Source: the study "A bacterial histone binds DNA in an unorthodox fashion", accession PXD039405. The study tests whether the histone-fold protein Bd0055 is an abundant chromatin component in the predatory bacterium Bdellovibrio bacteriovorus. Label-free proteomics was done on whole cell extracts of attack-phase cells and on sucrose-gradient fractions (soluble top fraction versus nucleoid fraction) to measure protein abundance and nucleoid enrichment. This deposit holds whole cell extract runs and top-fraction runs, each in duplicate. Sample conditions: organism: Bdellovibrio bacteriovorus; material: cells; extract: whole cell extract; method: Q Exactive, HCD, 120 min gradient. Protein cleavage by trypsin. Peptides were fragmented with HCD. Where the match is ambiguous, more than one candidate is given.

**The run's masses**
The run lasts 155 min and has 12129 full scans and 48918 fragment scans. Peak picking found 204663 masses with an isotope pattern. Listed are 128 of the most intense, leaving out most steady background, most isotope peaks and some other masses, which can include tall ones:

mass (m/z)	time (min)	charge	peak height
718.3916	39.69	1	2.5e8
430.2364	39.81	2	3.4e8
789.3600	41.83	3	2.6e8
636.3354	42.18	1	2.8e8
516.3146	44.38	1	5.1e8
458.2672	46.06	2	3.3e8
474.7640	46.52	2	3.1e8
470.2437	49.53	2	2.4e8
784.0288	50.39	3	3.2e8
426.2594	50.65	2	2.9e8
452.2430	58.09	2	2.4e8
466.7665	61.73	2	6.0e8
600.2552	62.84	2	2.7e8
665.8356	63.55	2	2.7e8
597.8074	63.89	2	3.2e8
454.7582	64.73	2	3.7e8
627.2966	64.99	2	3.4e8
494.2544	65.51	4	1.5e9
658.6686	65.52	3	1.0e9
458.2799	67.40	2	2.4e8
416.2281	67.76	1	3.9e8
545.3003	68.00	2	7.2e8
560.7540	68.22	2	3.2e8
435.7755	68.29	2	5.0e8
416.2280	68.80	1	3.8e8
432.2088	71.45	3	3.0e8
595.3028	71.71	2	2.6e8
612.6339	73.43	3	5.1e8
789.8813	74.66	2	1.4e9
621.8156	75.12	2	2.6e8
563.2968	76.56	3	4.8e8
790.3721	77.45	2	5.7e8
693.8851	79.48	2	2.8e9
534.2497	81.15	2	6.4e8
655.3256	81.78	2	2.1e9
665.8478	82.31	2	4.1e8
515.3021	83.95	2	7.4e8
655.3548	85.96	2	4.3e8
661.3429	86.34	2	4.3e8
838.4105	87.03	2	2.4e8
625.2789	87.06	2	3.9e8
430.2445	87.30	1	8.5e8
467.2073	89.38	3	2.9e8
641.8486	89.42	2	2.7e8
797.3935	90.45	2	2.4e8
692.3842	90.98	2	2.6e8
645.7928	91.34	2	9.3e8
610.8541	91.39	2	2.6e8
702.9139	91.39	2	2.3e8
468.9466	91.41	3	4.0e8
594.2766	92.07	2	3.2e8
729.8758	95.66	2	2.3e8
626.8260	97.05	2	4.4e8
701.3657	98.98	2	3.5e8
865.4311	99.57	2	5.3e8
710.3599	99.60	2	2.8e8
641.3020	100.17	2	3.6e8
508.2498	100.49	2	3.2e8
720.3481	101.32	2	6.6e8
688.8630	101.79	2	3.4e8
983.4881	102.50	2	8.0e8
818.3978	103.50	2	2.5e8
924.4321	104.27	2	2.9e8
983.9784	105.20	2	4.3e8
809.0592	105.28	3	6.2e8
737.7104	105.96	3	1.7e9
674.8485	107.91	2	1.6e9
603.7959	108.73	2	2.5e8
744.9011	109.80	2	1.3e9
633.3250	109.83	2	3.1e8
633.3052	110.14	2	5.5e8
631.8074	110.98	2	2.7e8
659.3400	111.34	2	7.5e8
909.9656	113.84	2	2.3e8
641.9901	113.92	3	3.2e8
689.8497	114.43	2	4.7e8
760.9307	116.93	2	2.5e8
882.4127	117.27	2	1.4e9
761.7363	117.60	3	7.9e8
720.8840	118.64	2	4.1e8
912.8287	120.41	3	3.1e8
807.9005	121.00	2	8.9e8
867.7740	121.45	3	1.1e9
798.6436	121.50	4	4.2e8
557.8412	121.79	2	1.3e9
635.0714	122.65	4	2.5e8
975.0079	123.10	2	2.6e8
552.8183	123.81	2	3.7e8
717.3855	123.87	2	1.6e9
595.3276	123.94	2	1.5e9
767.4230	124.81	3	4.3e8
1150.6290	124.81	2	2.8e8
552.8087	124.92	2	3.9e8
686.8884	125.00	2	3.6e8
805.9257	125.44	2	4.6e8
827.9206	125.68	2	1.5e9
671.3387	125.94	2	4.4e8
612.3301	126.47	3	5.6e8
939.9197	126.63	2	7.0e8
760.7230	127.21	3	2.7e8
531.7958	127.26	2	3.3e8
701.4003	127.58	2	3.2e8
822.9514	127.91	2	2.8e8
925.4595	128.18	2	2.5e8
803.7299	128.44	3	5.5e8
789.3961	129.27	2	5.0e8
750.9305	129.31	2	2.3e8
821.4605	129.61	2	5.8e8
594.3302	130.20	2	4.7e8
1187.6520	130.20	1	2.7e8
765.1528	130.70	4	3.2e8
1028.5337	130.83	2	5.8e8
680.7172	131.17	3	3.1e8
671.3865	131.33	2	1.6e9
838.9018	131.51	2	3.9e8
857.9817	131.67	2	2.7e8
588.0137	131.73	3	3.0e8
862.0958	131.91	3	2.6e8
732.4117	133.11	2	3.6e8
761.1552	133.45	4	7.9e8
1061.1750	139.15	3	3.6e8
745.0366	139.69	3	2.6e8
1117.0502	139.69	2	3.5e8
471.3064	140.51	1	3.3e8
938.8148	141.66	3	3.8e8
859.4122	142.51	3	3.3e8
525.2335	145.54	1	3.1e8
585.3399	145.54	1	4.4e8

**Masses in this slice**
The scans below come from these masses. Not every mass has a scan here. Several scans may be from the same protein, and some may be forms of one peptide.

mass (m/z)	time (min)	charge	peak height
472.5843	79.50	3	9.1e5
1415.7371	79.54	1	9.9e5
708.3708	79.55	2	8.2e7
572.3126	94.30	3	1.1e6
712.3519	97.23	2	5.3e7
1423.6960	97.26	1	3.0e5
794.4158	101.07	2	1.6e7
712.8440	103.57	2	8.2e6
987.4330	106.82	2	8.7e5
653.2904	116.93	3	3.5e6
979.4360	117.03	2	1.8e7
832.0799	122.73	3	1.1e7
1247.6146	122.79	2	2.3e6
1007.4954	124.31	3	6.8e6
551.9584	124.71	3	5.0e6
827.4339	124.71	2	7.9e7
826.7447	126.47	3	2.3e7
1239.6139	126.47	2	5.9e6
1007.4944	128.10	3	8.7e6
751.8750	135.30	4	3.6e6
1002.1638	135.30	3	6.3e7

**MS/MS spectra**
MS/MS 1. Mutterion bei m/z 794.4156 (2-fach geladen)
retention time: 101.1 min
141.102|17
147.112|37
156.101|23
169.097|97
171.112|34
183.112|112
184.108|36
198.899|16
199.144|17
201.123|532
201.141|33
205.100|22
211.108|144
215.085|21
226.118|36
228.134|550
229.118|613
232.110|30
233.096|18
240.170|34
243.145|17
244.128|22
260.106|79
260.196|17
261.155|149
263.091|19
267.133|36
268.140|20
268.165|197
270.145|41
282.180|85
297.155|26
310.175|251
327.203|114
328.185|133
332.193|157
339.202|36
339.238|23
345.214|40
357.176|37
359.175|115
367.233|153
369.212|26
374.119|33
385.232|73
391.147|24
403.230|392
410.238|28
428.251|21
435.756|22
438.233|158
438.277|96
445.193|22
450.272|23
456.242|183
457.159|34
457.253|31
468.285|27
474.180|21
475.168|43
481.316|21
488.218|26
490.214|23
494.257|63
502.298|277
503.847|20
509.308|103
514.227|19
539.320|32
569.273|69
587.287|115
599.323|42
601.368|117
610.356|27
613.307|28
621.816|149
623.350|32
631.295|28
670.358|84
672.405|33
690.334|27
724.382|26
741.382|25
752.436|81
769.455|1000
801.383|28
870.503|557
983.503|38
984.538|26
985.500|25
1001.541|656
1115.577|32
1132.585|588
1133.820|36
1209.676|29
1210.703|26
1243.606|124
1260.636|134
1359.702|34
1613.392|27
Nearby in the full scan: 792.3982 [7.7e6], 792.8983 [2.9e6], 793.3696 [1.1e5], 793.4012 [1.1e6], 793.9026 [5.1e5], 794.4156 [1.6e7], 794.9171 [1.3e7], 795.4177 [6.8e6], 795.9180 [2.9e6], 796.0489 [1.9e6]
Labelled peaks:
147.112	y1
261.155	y2
332.193	y3
403.230	y4
502.298	y5
601.368	y6
672.405	y7
769.455	y8
385.232	y8++
870.503	y9
435.756	y9++
1001.541	y10
1132.585	y11
1260.636	y12
1359.702	y13
229.118	b2
328.185	b3
456.242	b4
587.287	b5
243.145	y2-H2O
244.128	y2-NH3
752.436	y8-NH3
1243.606	y12-NH3
621.816	y12-H2O++
211.108	b2-H2O
310.175	b3-H2O
438.233	b4-H2O
569.273	b5-H2O
201.123	a2
428.251	a4
141.102	int PA-CO
169.097	int PA
171.112	int AV
199.144	int VV
205.100	int MT-CO
215.085	int MT-H2O
228.134	int VQ
232.110	int QM-CO
233.096	int MT
260.106	int QM
268.165	int PAV
270.145	int TPA
327.203	int VVQ
359.175	int VQM
367.233	int PAVV
369.212	int TPAV
391.147	int QMM
490.214	int VQMM
509.308	int PAVVAA
Ranking:
* EVVQMMTPAVVAANK [0.99]
From: Electron transfer flavoprotein subunit beta (etfB, Q6MRQ2)

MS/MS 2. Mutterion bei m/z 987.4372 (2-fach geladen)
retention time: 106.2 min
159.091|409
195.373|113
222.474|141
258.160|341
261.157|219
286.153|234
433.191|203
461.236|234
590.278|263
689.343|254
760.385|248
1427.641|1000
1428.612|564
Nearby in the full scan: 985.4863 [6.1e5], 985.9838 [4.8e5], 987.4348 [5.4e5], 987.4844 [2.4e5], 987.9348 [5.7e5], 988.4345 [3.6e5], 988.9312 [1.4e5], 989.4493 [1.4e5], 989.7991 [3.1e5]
Labelled peaks:
261.157	y2
461.236	y4
590.278	y5
689.343	y6
760.385	y7
1427.641	y12
286.153	b2
433.191	b3
258.160	a2
159.091	W immonium
Ranking:
* WVM[Oxidation]NPYDEYAVEEANK [0.99]
From: Electron transfer flavoprotein subunit beta (etfB, Q6MRQ2)

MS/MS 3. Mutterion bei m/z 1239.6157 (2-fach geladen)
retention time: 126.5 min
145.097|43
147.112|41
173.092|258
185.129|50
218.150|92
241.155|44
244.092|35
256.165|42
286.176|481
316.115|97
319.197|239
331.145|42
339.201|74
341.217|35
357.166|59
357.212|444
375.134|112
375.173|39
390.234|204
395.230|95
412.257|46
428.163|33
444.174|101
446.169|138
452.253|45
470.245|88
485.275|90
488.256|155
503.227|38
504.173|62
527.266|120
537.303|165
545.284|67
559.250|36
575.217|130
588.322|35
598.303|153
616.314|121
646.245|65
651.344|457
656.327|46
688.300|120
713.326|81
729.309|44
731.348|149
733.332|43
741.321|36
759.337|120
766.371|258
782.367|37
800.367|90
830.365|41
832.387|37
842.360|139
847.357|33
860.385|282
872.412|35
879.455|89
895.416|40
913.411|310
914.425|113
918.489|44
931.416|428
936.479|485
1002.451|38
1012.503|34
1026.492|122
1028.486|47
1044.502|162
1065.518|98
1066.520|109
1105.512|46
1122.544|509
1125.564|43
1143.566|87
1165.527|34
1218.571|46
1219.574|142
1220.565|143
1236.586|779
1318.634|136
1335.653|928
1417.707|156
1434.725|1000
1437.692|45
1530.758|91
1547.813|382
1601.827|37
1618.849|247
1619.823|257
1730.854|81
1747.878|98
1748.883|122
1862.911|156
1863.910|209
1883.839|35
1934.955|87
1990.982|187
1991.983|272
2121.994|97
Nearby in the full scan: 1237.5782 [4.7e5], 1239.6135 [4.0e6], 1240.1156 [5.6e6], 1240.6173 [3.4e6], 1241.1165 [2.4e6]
Labelled peaks:
147.112	y1
218.150	y2
319.197	y3
390.234	y4
537.303	y5
651.344	y6
766.371	y7
879.455	y8
936.479	y9
1065.518	y10
1122.544	y11
1236.586	y12
1335.653	y13
1434.725	y14
1547.813	y15
1618.849	y16
1747.878	y17
1862.911	y18
1990.982	y20
2121.994	y21
173.092	b2
286.176	b3
357.212	b4
488.256	b5
616.314	b7
731.348	b8
860.385	b9
931.416	b10
1044.502	b11
1143.566	b12
1105.512	y11-NH3
1218.571	y12-H2O
1318.634	y13-NH3
1417.707	y14-NH3
1601.827	y16-NH3
1730.854	y17-NH3
339.201	b4-H2O
470.245	b5-H2O
527.266	b6-H2O
598.303	b7-H2O
713.326	b8-H2O
842.360	b9-H2O
913.411	b10-H2O
1026.492	b11-H2O
1125.564	b12-H2O
145.097	a2
832.387	a9
185.129	int AL
244.092	int GAD
256.165	int ALA
316.115	int ADE
331.145	int AMGA
375.134	int MGAD
1066.520	y10 iso1
1748.883	y17 iso1
1863.910	y18 iso1
1991.983	y20 iso1
Ranking:
* TALAMGADEAIVVNGEGLDNFATAK [0.99]
From: Electron transfer flavoprotein subunit beta (etfB, Q6MRQ2)

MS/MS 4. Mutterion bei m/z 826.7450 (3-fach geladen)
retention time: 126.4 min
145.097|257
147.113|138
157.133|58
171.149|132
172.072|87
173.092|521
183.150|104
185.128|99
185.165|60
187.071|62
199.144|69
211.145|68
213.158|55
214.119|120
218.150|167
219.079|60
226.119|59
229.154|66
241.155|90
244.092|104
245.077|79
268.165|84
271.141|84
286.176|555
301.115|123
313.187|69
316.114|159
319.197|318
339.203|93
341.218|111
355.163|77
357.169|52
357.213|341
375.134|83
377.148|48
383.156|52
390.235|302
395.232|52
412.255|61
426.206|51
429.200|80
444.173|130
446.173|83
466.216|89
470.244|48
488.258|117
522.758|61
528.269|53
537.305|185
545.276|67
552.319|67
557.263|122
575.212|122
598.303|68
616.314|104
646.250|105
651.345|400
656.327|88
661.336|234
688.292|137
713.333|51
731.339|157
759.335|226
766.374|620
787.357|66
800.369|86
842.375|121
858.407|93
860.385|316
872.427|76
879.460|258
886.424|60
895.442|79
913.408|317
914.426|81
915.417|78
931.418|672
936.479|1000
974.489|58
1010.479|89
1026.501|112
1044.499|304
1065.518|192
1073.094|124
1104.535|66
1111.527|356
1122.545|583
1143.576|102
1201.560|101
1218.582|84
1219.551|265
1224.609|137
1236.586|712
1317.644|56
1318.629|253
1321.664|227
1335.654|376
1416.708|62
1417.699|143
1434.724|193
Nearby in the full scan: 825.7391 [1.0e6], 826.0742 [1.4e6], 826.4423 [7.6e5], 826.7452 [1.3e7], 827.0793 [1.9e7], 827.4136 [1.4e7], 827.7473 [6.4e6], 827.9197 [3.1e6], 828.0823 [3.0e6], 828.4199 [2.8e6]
Same neutral mass as scan 3, in a different charge state and at about the same time. Recurring here: scan 3's y7, y8, y9, y10, y11, y12, y13 and y14.
Labelled peaks:
147.113	y1
218.150	y2
319.197	y3
390.235	y4
537.305	y5
651.345	y6
766.374	y7
879.460	y8
936.479	y9
1065.518	y10
1122.545	y11
1236.586	y12
1335.654	y13
1434.724	y14
173.092	b2
286.176	b3
357.213	b4
488.258	b5
545.276	b6
616.314	b7
731.339	b8
860.385	b9
931.418	b10
1044.499	b11
1143.576	b12
1104.535	y11-H2O
1218.582	y12-H2O
1219.551	y12-NH3
1317.644	y13-H2O
1318.629	y13-NH3
1416.708	y14-H2O
1417.699	y14-NH3
268.165	b3-H2O
339.203	b4-H2O
470.244	b5-H2O
598.303	b7-H2O
713.333	b8-H2O
842.375	b9-H2O
913.408	b10-H2O
1026.501	b11-H2O
145.097	a2
157.133	int AL-CO
171.149	int VV-CO
172.072	int NG
185.128	int AL
185.165	int IV-CO
187.071	int AD
199.144	int VV
213.158	int IV
214.119	int VN
244.092	int GAD
245.077	int DE
271.141	int VNG
301.115	int NGE
313.187	int VVN
316.114	int ADE
375.134	int MGAD
377.148	int DNF
429.200	int DEAI
Ranking:
* TALAMGADEAIVVNGEGLDNFATAK [0.99]
From: Electron transfer flavoprotein subunit beta (etfB, Q6MRQ2)

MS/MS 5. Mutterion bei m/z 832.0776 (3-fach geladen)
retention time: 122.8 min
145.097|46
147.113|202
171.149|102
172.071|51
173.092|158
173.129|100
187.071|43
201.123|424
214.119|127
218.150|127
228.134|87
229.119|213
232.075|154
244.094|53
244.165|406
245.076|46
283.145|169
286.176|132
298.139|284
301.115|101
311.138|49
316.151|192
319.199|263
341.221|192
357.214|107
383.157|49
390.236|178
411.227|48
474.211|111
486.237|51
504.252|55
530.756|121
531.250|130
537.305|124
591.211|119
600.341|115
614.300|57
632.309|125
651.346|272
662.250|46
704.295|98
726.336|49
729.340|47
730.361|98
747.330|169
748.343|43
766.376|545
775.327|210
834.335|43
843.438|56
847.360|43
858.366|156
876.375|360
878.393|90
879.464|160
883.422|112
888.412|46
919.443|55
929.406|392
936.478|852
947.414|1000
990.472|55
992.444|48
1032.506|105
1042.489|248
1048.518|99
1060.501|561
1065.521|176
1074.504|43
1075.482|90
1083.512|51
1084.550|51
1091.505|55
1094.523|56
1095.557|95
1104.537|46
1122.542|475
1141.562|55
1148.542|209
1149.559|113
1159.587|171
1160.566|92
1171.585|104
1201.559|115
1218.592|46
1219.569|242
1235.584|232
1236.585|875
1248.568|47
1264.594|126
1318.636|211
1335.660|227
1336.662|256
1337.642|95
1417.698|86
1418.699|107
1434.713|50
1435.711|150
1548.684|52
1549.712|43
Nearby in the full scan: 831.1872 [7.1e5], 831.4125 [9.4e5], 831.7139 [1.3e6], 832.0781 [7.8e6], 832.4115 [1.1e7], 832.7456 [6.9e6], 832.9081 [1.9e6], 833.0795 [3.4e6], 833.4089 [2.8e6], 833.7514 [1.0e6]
Relative to scan 3, the neutral mass is about 15.99 Da heavier. Recurring here: that scan's y7, y8, y9, y10, y11, y12, y13 and y14. Shifted by that mass: that scan's b5 to 504.252, b7 to 632.309, b8 to 747.330, b9 to 876.375, b10 to 947.414.
Labelled peaks:
147.113	y1
218.150	y2
319.199	y3
390.236	y4
537.305	y5
651.346	y6
766.376	y7
879.464	y8
936.478	y9
1065.521	y10
1122.542	y11
1236.585	y12
1335.660	y13
1434.713	y14
173.092	b2
286.176	b3
357.214	b4
504.252	b5
632.309	b7
747.330	b8
876.375	b9
947.414	b10
1060.501	b11
201.123	y2-NH3
919.443	y9-NH3
1104.537	y11-H2O
1218.592	y12-H2O
1219.569	y12-NH3
1318.636	y13-NH3
1417.698	y14-NH3
486.237	b5-H2O
614.300	b7-H2O
858.366	b9-H2O
883.422	b10-CH4SO
929.406	b10-H2O
1042.489	b11-H2O
1141.562	b12-H2O
145.097	a2
1032.506	a11
172.071	int NG
187.071	int AD
214.119	int VN
229.119	int LD
244.094	int GAD
245.076	int DE
301.115	int NGE
1336.662	y13 iso1
1418.699	y14-NH3 iso1
Ranking:
* TALAM[Oxidation]GADEAIVVNGEGLDNFATAK [0.99]
From: Electron transfer flavoprotein subunit beta (etfB, Q6MRQ2)

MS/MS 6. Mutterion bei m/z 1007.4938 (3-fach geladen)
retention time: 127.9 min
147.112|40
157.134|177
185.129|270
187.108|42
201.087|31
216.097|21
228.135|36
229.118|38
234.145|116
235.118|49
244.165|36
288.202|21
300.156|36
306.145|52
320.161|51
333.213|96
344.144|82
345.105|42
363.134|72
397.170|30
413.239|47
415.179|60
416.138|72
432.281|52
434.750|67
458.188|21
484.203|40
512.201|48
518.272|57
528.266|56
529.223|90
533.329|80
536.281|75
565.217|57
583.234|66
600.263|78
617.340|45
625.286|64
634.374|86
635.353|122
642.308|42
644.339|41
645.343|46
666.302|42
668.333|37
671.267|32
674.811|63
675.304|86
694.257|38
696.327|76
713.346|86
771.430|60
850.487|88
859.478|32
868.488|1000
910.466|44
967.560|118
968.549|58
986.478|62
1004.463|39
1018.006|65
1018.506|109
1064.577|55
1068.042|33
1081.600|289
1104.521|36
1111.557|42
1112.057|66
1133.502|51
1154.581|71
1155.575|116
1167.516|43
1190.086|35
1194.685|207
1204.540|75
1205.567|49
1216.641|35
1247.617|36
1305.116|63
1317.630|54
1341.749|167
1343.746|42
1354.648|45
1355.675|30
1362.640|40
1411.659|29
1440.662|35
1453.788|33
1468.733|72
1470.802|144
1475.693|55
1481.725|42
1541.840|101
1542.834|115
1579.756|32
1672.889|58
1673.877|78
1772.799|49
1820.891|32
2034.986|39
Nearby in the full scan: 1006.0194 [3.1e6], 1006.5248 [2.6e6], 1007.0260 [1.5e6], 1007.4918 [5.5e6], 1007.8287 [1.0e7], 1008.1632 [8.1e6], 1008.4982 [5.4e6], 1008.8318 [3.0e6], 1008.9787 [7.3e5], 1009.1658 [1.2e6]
Labelled peaks:
147.112	y1
234.145	y2
333.213	y3
432.281	y4
533.329	y5
634.374	y6
771.430	y7
868.488	y8
434.750	y8++
967.560	y9
1081.600	y10
1194.685	y11
1341.749	y12
1470.802	y13
1541.840	y14
1672.889	y15
910.466	y16++
2034.986	y18
1018.006	y18++
1154.581	y21++
1190.086	y22++
185.129	b2
413.239	b4
528.266	b5
642.308	b6
713.346	b7
986.478	b10
850.487	y8-H2O
1064.577	y10-NH3
625.286	b6-NH3
696.327	b7-NH3
157.134	a2
187.108	int SV
201.087	int AE
216.097	int SQ
228.135	int LN
229.118	int ID
235.118	int PH
300.156	int AID
344.144	int IDD
345.105	int DDN
363.134	int SQM[Oxidation]
415.179	int AIDD
416.138	int DDNA
458.188	int IDDN
536.281	int PHTTV
635.353	int PHTTVV
1018.506	y18++ iso1
1542.834	y14 iso1
Ranking:
* LAIDDNASSVSQM[Oxidation]MAEFLNVPHTTVVSK [0.90]
* LAIDDNASSVSQMM[Oxidation]AEFLNVPHTTVVSK [0.05]
From: Electron transfer flavoprotein subunit beta (etfB, Q6MRQ2)

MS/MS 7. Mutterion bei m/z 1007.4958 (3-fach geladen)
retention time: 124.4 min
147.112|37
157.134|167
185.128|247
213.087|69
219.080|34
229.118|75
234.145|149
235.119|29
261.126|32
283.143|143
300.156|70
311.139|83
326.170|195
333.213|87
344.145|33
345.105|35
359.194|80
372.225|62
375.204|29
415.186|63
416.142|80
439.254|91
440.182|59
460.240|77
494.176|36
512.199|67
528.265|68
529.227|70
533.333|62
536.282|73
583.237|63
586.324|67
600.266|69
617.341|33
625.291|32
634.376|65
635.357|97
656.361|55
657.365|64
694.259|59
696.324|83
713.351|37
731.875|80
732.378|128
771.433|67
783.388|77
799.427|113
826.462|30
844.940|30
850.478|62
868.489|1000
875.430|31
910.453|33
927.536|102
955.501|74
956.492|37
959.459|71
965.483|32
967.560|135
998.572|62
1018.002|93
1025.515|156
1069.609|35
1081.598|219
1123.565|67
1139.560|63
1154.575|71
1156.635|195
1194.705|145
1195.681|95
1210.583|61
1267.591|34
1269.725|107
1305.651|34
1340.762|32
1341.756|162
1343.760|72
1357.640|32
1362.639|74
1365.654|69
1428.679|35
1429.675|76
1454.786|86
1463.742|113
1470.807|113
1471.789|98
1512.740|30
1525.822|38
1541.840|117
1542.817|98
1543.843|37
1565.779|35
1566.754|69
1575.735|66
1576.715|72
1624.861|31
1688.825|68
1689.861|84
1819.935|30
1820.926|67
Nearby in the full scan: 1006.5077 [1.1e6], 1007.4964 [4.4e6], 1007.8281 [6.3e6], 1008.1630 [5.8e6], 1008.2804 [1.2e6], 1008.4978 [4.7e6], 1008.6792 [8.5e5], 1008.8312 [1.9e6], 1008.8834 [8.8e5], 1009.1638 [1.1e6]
The same precursor as scan 6, but 4 min earlier. A modification may sit on another residue here, which would move the fragments between the two sites. Shared peaks include that scan's y10, y11, y12, y13, y14, y16++, y18++ and y21++.
Labelled peaks:
147.112	y1
234.145	y2
333.213	y3
533.333	y5
634.376	y6
771.433	y7
868.489	y8
967.560	y9
1081.598	y10
1194.705	y11
1341.756	y12
1470.807	y13
1541.840	y14
844.940	y15++
1819.935	y16
910.453	y16++
1018.002	y18++
1154.575	y21++
185.128	b2
528.265	b5
713.351	b7
617.341	y6-NH3
850.478	y8-H2O
1624.861	y15-CH4SO
965.483	y17-H2O++
625.291	b6-NH3
696.324	b7-NH3
1428.679	b27-H2O++
157.134	a2
219.080	int M[Oxidation]A
229.118	int ID
235.119	int PH
300.156	int AID
344.145	int IDD
345.105	int DDN
375.204	int FLN
415.186	int AIDD
416.142	int DDNA
494.176	int SQMM[Oxidation]
536.282	int PHTTV
Ranking:
* LAIDDNASSVSQMM[Oxidation]AEFLNVPHTTVVSK [0.85]
* LAIDDNASSVSQM[Oxidation]MAEFLNVPHTTVVSK [0.10]
From: Electron transfer flavoprotein subunit beta (etfB, Q6MRQ2)

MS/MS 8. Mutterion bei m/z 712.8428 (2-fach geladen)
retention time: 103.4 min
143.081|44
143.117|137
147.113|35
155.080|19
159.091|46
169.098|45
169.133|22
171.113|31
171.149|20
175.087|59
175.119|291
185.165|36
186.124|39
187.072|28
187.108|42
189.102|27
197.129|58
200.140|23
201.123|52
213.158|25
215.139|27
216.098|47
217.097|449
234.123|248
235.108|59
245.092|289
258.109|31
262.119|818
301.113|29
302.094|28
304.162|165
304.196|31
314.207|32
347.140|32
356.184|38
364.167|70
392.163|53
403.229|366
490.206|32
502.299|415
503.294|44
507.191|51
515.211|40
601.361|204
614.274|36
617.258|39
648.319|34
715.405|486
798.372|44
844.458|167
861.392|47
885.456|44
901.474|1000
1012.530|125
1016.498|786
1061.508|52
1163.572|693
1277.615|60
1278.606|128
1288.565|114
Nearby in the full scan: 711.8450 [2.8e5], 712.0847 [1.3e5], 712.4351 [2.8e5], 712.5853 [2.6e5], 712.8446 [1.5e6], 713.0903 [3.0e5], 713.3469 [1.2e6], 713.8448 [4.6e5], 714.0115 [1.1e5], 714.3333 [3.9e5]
Labelled peaks:
175.119	y1
304.162	y2
403.229	y3
502.299	y4
601.361	y5
715.405	y6
844.458	y7
901.474	y8
1016.498	y9
1163.572	y10
1277.615	y11
262.119	b2
245.092	b2-NH3
392.163	b3-NH3
507.191	b4-NH3
234.123	a2
187.072	int GE
301.113	int GEN
Ranking:
* FNFN[Deamidated]GENVVVER [0.99]
From: Electron transfer flavoprotein subunit beta (etfB, Q6MRQ2)

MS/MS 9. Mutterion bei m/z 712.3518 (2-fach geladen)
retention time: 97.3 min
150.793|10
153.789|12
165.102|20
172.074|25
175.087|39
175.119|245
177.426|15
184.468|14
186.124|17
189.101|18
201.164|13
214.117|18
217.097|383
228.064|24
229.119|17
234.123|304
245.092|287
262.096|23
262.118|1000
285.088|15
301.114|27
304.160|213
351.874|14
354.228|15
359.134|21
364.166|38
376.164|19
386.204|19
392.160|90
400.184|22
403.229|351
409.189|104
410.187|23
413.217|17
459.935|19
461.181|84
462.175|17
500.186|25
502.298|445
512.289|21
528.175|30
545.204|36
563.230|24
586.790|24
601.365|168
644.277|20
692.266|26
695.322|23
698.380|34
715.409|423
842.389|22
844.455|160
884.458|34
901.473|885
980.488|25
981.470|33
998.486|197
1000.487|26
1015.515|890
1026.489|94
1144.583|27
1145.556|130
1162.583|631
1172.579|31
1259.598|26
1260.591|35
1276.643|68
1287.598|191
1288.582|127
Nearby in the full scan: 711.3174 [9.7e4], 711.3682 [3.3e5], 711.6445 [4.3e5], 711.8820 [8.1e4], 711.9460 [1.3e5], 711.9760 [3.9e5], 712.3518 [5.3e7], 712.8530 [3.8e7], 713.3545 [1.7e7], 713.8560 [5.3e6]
Compared with scan 8, the neutral mass is about 0.98 Da lighter. Recurring here: that scan's y1, y2, y3, y4, y5, y6, y7 and y8. Shifted by that mass: that scan's y9 to 1015.515, y10 to 1162.583.
Labelled peaks:
175.119	y1
304.160	y2
403.229	y3
502.298	y4
601.365	y5
715.409	y6
844.455	y7
901.473	y8
1015.515	y9
1162.583	y10
262.118	b2
409.189	b3
386.204	y3-NH3
698.380	y6-NH3
998.486	y9-NH3
1144.583	y10-H2O
1145.556	y10-NH3
1259.598	y11-NH3
245.092	b2-NH3
392.160	b3-NH3
692.266	b6-NH3
234.123	a2
186.124	int NV-CO
214.117	int NV
229.119	int VE
301.114	int NGE
376.164	int NFN
400.184	int GENV
1260.591	y11-NH3 iso1
Ranking:
* FNFNGENVVVER [0.99]
From: Electron transfer flavoprotein subunit beta (etfB, Q6MRQ2)

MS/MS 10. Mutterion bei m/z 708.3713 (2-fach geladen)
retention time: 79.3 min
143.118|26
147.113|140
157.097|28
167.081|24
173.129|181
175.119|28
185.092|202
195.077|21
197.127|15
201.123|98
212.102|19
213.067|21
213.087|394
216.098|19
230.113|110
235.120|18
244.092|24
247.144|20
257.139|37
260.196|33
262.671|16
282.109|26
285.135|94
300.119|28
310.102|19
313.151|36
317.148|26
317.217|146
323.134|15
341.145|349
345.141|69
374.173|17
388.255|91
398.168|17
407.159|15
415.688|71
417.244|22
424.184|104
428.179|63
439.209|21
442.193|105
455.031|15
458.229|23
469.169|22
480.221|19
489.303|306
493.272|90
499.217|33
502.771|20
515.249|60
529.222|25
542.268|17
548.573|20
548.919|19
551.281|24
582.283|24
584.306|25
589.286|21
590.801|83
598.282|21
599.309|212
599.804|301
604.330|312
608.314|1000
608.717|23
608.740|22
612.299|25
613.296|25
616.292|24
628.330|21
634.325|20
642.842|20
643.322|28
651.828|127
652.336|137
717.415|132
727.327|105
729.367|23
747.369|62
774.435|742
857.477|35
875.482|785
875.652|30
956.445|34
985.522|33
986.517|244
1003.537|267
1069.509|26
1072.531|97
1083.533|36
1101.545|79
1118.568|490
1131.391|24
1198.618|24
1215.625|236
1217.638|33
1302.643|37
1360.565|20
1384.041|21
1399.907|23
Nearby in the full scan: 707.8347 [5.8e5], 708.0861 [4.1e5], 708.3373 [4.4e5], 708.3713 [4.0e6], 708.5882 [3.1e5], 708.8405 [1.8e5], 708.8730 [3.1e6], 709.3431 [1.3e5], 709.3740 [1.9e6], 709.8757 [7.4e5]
Labelled peaks:
147.113	y1
260.196	y2
317.217	y3
388.255	y4
489.303	y5
604.330	y6
717.415	y7
774.435	y8
875.482	y9
1003.537	y10
1118.568	y11
1215.625	y12
608.314	y12++
1302.643	y13
651.828	y13++
201.123	b2
857.477	y9-H2O
985.522	y10-H2O
986.517	y10-NH3
493.272	y10-H2O++
1101.545	y11-NH3
599.309	y12-H2O++
599.804	y12-NH3++
643.322	y13-NH3++
173.129	a2
157.097	int SP-CO
167.081	int SP-H2O
185.092	int SP
212.102	int QT-H2O
213.087	int PD
216.098	int DQ-CO
230.113	int QT
244.092	int DQ
282.109	int SPD-H2O
300.119	int SPD
341.145	int PDQ
345.141	int DQT
428.179	int SPDQ
442.193	int PDQT
499.217	int PDQTG
612.299	int PDQTGI
652.336	y13++ iso1
Ranking:
* ISPDQTGIDTAGIK [0.99]
From: Electron transfer flavoprotein subunit beta (etfB, Q6MRQ2)

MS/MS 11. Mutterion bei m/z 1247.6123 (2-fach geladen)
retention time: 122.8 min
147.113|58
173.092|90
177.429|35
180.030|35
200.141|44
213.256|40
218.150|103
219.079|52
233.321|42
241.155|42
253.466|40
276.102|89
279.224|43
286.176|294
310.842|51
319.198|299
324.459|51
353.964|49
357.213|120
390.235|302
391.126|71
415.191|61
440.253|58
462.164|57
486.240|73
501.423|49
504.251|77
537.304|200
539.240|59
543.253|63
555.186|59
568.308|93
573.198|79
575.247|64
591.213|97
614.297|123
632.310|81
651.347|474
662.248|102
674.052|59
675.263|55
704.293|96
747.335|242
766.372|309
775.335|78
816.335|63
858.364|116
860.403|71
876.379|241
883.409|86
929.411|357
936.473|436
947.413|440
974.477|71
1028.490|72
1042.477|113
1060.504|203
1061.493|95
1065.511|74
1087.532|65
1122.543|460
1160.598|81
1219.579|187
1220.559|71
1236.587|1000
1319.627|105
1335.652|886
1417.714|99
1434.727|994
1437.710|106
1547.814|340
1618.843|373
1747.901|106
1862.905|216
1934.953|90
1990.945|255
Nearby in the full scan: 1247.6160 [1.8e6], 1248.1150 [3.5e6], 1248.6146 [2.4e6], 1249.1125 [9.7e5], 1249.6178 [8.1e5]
The same neutral mass as scan 5, in a different charge state and at about the same time. The peaks in common include scan 5's y6, y7, y9, y10, y11, y12, y13 and y14.
Labelled peaks:
147.113	y1
218.150	y2
319.198	y3
390.235	y4
537.304	y5
651.347	y6
766.372	y7
936.473	y9
1065.511	y10
1122.543	y11
1236.587	y12
1335.652	y13
1434.727	y14
1547.814	y15
1618.843	y16
1747.901	y17
1862.905	y18
173.092	b2
286.176	b3
357.213	b4
504.251	b5
632.310	b7
747.335	b8
876.379	b9
947.413	b10
1060.504	b11
200.141	y2-H2O
440.253	b5-CH4SO
486.240	b5-H2O
568.308	b7-CH4SO
614.297	b7-H2O
858.364	b9-H2O
929.411	b10-H2O
219.079	int AM[Oxidation]
276.102	int AM[Oxidation]G
391.126	int M[Oxidation]GAD
Ranking:
* TALAM[Oxidation]GADEAIVVNGEGLDNFATAK [0.99]
From: Electron transfer flavoprotein subunit beta (etfB, Q6MRQ2)

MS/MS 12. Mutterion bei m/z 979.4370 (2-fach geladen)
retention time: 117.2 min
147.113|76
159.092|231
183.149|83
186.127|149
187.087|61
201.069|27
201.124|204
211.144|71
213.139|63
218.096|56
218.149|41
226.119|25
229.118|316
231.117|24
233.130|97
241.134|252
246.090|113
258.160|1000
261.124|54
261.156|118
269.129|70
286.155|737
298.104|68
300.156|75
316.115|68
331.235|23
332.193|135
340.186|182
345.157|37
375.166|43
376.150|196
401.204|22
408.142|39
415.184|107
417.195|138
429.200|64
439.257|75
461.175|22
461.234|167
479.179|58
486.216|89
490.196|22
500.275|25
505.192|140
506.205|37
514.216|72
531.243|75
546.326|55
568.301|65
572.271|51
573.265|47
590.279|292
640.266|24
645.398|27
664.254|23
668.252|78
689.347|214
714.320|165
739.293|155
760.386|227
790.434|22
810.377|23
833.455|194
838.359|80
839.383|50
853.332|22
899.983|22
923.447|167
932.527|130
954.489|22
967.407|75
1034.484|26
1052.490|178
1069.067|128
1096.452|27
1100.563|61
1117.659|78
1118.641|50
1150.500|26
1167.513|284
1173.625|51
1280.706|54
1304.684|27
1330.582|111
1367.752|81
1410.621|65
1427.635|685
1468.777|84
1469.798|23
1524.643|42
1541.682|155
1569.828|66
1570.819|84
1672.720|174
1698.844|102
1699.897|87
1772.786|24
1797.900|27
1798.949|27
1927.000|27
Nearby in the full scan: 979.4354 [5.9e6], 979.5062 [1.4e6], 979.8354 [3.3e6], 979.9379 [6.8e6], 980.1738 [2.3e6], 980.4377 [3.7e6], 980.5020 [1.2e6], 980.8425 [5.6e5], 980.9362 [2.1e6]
Compared with scan 2, this peptide measures about 16.00 Da lighter. Recurring here: that scan's b2, y2, y4, y5, y6, y7 and y12. Shifted by that mass: scan 2's b3 to 417.195.
Labelled peaks:
147.113	y1
261.156	y2
332.193	y3
461.234	y4
590.279	y5
689.347	y6
760.386	y7
923.447	y8
1052.490	y9
1167.513	y10
1330.582	y11
1427.635	y12
714.320	y12++
1541.682	y13
1672.720	y14
286.155	b2
417.195	b3
531.243	b4
572.271	y5-H2O
1034.484	y9-H2O
1150.500	y10-NH3
1524.643	y13-NH3
514.216	b4-NH3
258.160	a2
201.124	int VE-CO
218.096	int MN-CO
229.118	int VE
231.117	int VM
233.130	int PY-CO
246.090	int MN
261.124	int PY
300.156	int AVE
345.157	int VMN
375.166	int NPY
376.150	int PYD
408.142	int YDE
429.200	int AVEE
479.179	int DEYA
490.196	int NPYD
505.192	int PYDE
506.205	int MNPY
668.252	int PYDEY
739.293	int PYDEYA
159.092	W immonium
Ranking:
* WVMNPYDEYAVEEANK [0.99]
From: Electron transfer flavoprotein subunit beta (etfB, Q6MRQ2)

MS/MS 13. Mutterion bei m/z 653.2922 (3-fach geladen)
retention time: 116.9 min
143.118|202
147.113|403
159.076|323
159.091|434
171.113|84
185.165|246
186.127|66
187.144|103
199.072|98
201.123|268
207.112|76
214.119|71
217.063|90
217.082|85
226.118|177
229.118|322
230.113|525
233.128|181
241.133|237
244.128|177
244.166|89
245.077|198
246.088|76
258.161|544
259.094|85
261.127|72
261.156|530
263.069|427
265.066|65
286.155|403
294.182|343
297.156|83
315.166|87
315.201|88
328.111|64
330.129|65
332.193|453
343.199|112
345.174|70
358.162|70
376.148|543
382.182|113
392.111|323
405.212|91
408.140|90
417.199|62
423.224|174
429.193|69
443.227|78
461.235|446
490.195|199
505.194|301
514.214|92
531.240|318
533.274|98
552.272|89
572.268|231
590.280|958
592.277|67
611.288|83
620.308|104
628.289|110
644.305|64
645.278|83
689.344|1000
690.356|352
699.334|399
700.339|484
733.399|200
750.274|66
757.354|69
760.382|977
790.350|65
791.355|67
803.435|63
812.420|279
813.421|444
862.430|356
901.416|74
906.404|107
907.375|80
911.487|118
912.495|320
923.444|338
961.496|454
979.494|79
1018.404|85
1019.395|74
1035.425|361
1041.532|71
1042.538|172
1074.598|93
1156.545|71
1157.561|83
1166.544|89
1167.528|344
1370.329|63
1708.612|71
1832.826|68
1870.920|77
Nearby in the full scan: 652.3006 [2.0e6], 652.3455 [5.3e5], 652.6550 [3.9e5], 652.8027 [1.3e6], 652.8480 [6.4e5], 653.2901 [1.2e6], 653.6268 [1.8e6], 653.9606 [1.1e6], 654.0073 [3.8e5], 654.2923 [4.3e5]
Same neutral mass as scan 12, in a different charge state and at about the same time. The peaks in common include that scan's y2, y3, y4, y5, y6, y7, y8 and y10.
Labelled peaks:
147.113	y1
261.156	y2
332.193	y3
461.235	y4
590.280	y5
689.344	y6
345.174	y6++
760.382	y7
923.444	y8
1167.528	y10
286.155	b2
417.199	b3
531.240	b4
628.289	b5
791.355	b6
1035.425	b8
244.128	y2-NH3
315.166	y3-NH3
443.227	y4-H2O
572.268	y5-H2O
514.214	b4-NH3
1018.404	b8-NH3
258.161	a2
143.118	int AV-CO
171.113	int AV
201.123	int VE-CO
217.082	int DE-CO
229.118	int VE
245.077	int DE
259.094	int EE
330.129	int EEA
358.162	int VEE
376.148	int PYD
408.140	int YDE
490.195	int NPYD
505.194	int PYDE
159.091	W immonium
Ranking:
* WVMNPYDEYAVEEANK [0.99]
From: Electron transfer flavoprotein subunit beta (etfB, Q6MRQ2)
Further peaks fit a co-eluting peptide: M[Oxidation]DEVIFEEFK, charge 2, m/z 651.80; its peaks: b2 263.069, y2 294.182, b3 392.111, y3 423.224, y5 699.334, y6 812.420, y7 911.487

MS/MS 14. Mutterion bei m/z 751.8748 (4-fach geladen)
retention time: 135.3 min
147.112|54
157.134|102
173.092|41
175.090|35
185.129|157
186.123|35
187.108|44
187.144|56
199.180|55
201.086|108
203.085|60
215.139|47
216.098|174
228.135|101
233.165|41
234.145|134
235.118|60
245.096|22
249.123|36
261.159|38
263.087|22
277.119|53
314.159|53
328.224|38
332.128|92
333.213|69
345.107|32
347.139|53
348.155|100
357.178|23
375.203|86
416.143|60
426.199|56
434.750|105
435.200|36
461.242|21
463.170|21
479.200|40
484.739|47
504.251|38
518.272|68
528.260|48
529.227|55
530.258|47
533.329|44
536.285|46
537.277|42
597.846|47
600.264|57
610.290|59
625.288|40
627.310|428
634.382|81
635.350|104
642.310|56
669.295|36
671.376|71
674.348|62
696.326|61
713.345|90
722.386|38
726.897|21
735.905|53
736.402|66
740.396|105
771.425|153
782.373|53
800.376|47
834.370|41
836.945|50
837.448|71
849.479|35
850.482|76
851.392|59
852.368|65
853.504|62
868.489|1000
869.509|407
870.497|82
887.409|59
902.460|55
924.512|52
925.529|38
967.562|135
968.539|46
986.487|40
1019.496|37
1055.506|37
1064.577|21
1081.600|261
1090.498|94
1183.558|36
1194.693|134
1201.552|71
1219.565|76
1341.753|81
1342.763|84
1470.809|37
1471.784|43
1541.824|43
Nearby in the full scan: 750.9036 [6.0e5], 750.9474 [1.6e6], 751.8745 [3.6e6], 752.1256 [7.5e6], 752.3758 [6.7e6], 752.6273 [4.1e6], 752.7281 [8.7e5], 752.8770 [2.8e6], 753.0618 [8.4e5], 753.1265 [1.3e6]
Against scan 6, this peptide measures about 15.99 Da lighter. Recurring here: that scan's y8, y8++, y9, y10, y11, y12, y13 and y14. Shifted by that mass, divided by the ion's charge: that scan's y16++ to 902.460.
Labelled peaks:
147.112	y1
234.145	y2
333.213	y3
533.329	y5
634.382	y6
771.425	y7
868.489	y8
434.750	y8++
967.562	y9
1081.600	y10
1194.693	y11
597.846	y11++
1341.753	y12
671.376	y12++
1470.809	y13
735.905	y13++
1541.824	y14
836.945	y15++
902.460	y16++
185.129	b2
528.260	b5
642.310	b6
713.345	b7
800.376	b8
887.409	b9
986.487	b10
1201.552	b12
850.482	y8-H2O
1064.577	y10-NH3
726.897	y13-H2O++
625.288	b6-NH3
696.326	b7-NH3
782.373	b8-H2O
1055.506	b11-H2O
1183.558	b12-H2O
157.134	a2
173.092	int AE-CO
175.090	int MA-CO
187.108	int SV
201.086	int AE
203.085	int MA
216.098	int SQ
228.135	int LN
233.165	int FL-CO
235.118	int PH
249.123	int EF-CO
261.159	int FL
263.087	int MM
277.119	int EF
332.128	int MAE
345.107	int DDN
347.139	int SQM
348.155	int AEF
375.203	int FLN
416.143	int DDNA
461.242	int AEFL
463.170	int MMAE
536.285	int PHTTV
635.350	int PHTTVV
736.402	y13++ iso1
837.448	y15++ iso1
1342.763	y12 iso1
Ranking:
* LAIDDNASSVSQMMAEFLNVPHTTVVSK [0.99]
From: Electron transfer flavoprotein subunit beta (etfB, Q6MRQ2)
Further peaks fit a co-eluting peptide: TILIC[Carbamidomethyl]SAMEAEIALLPPEER, charge 3, m/z 752.73; its peaks: b2 215.139, b3 328.224, y4 530.258, y5 627.310, y6 740.396, y8 924.512, b9 1019.496, b11 1219.565

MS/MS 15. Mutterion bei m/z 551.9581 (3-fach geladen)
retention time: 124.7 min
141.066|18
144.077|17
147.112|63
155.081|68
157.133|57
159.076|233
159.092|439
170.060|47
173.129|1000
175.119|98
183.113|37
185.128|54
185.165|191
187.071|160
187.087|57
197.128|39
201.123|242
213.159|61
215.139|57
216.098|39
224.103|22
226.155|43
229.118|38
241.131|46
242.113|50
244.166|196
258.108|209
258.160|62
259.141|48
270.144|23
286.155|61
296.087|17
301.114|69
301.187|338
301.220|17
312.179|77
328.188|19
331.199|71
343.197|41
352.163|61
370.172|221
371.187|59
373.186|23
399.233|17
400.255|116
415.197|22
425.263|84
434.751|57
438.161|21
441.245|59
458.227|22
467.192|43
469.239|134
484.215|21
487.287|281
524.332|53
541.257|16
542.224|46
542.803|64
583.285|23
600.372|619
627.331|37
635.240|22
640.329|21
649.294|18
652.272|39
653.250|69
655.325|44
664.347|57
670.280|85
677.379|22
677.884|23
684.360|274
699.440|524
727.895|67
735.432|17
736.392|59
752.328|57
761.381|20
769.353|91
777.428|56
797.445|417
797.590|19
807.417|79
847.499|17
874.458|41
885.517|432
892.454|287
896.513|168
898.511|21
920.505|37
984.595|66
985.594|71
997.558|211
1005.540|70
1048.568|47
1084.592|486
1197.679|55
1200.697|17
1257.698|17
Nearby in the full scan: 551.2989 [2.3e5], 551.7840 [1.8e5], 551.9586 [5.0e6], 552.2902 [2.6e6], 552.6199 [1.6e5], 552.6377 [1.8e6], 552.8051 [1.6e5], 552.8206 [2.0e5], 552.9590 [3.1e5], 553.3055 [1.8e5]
Labelled peaks:
147.112	y1
244.166	y2
301.187	y3
400.255	y4
487.287	y5
600.372	y6
699.440	y7
885.517	y8
984.595	y9
677.379	y13++
187.071	b2
301.114	b3
542.224	b6
670.280	b7
769.353	b8
226.155	y2-H2O
434.751	y8-NH3++
438.161	b5-NH3
652.272	b7-H2O
653.250	b7-NH3
752.328	b8-NH3
159.076	a2
224.103	int PGS-H2O
242.113	int PGS
370.172	int PGSQ
469.239	int PGSQV
159.092	W immonium
677.884	y13++ iso1
985.594	y9 iso1
Ranking:
* DANPGSQVWVLSVGPK [0.99]
From: Electron transfer flavoprotein subunit beta (etfB, Q6MRQ2)
Further peaks fit a co-eluting peptide: VIDLWFSPK, charge 2, m/z 552.81; its peaks: b2 213.159, b3 328.188, y3 331.199, y5 664.347, y6 777.428, y7 892.454, y8 1005.540

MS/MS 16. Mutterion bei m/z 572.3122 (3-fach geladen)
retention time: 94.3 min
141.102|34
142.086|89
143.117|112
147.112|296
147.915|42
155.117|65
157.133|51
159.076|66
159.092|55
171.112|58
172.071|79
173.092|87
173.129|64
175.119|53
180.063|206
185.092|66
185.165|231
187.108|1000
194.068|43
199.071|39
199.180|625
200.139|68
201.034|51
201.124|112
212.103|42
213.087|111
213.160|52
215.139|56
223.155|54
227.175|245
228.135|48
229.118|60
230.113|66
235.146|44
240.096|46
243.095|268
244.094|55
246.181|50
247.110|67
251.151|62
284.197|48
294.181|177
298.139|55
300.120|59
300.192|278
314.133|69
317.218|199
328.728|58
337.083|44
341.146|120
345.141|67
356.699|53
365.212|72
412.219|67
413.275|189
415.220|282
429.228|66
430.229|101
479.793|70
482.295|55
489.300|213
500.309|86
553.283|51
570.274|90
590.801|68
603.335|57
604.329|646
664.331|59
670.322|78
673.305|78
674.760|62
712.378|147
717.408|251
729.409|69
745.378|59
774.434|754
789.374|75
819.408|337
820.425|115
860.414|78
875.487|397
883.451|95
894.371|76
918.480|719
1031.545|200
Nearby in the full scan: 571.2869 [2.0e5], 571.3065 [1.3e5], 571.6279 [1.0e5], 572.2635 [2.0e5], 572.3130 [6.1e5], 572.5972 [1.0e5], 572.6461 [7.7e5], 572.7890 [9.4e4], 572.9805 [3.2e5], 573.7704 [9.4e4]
Relative to scan 10, the neutral mass is about 299.19 Da heavier. Recurring here: scan 10's y1, y3, y5, y6, y7, y8 and y9. Shifted by that mass: that scan's b2 to 500.309 (b4 here).
Labelled peaks:
147.112	y1
317.218	y3
489.300	y5
604.329	y6
717.408	y7
774.434	y8
875.487	y9
300.192	b2
413.275	b3
500.309	b4
712.378	b6
356.699	b6++
664.331	b12++
142.086	b2-NH3++
482.295	b4-H2O
412.219	b7-NH3++
212.103	int TAG-H2O
230.113	int TAG
300.120	int SPD
341.146	int PDQ
345.141	int DQT
Ranking:
* IK[Carboxymethyl]ISPDQTGIDTAGIK [0.75]
From: Electron transfer flavoprotein subunit beta (etfB, Q6MRQ2), if the peptide is right

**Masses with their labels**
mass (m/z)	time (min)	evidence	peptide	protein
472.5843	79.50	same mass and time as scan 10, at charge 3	ISPDQTGIDTAGIK	etfB
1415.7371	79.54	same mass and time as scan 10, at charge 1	ISPDQTGIDTAGIK	etfB
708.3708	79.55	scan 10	ISPDQTGIDTAGIK	etfB
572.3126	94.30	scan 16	IK[Carboxymethyl]ISPDQTGIDTAGIK (uncertain)	etfB, if the peptide is right
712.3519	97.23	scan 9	FNFNGENVVVER	etfB
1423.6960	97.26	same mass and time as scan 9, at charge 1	FNFNGENVVVER	etfB
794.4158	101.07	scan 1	EVVQMMTPAVVAANK	etfB
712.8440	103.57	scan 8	FNFN[Deamidated]GENVVVER	etfB
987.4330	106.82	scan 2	WVM[Oxidation]NPYDEYAVEEANK	etfB
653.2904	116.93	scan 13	WVMNPYDEYAVEEANK	etfB
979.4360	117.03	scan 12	WVMNPYDEYAVEEANK	etfB
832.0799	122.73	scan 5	TALAM[Oxidation]GADEAIVVNGEGLDNFATAK	etfB
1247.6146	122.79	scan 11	TALAM[Oxidation]GADEAIVVNGEGLDNFATAK	etfB
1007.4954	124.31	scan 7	LAIDDNASSVSQMM[Oxidation]AEFLNVPHTTVVSK (site uncertain)	etfB
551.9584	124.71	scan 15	DANPGSQVWVLSVGPK	etfB
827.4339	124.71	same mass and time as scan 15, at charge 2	DANPGSQVWVLSVGPK	etfB
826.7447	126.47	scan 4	TALAMGADEAIVVNGEGLDNFATAK	etfB
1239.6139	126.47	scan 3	TALAMGADEAIVVNGEGLDNFATAK	etfB
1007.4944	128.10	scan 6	LAIDDNASSVSQM[Oxidation]MAEFLNVPHTTVVSK (site uncertain)	etfB
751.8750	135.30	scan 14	LAIDDNASSVSQMMAEFLNVPHTTVVSK	etfB
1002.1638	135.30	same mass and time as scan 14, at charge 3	LAIDDNASSVSQMMAEFLNVPHTTVVSK	etfB

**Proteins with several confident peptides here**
- Scans 1, 2, 3, 4, 5, 6, 7, 8, 9, 10, 11, 12, 13, 14 and 15: 7 peptides of Electron transfer flavoprotein subunit beta (etfB, Q6MRQ2). These scans cover residues 19-48, 51-66, 75-99, 119-158 and 166-180 of its 257 residues. Scan 16 may belong here too.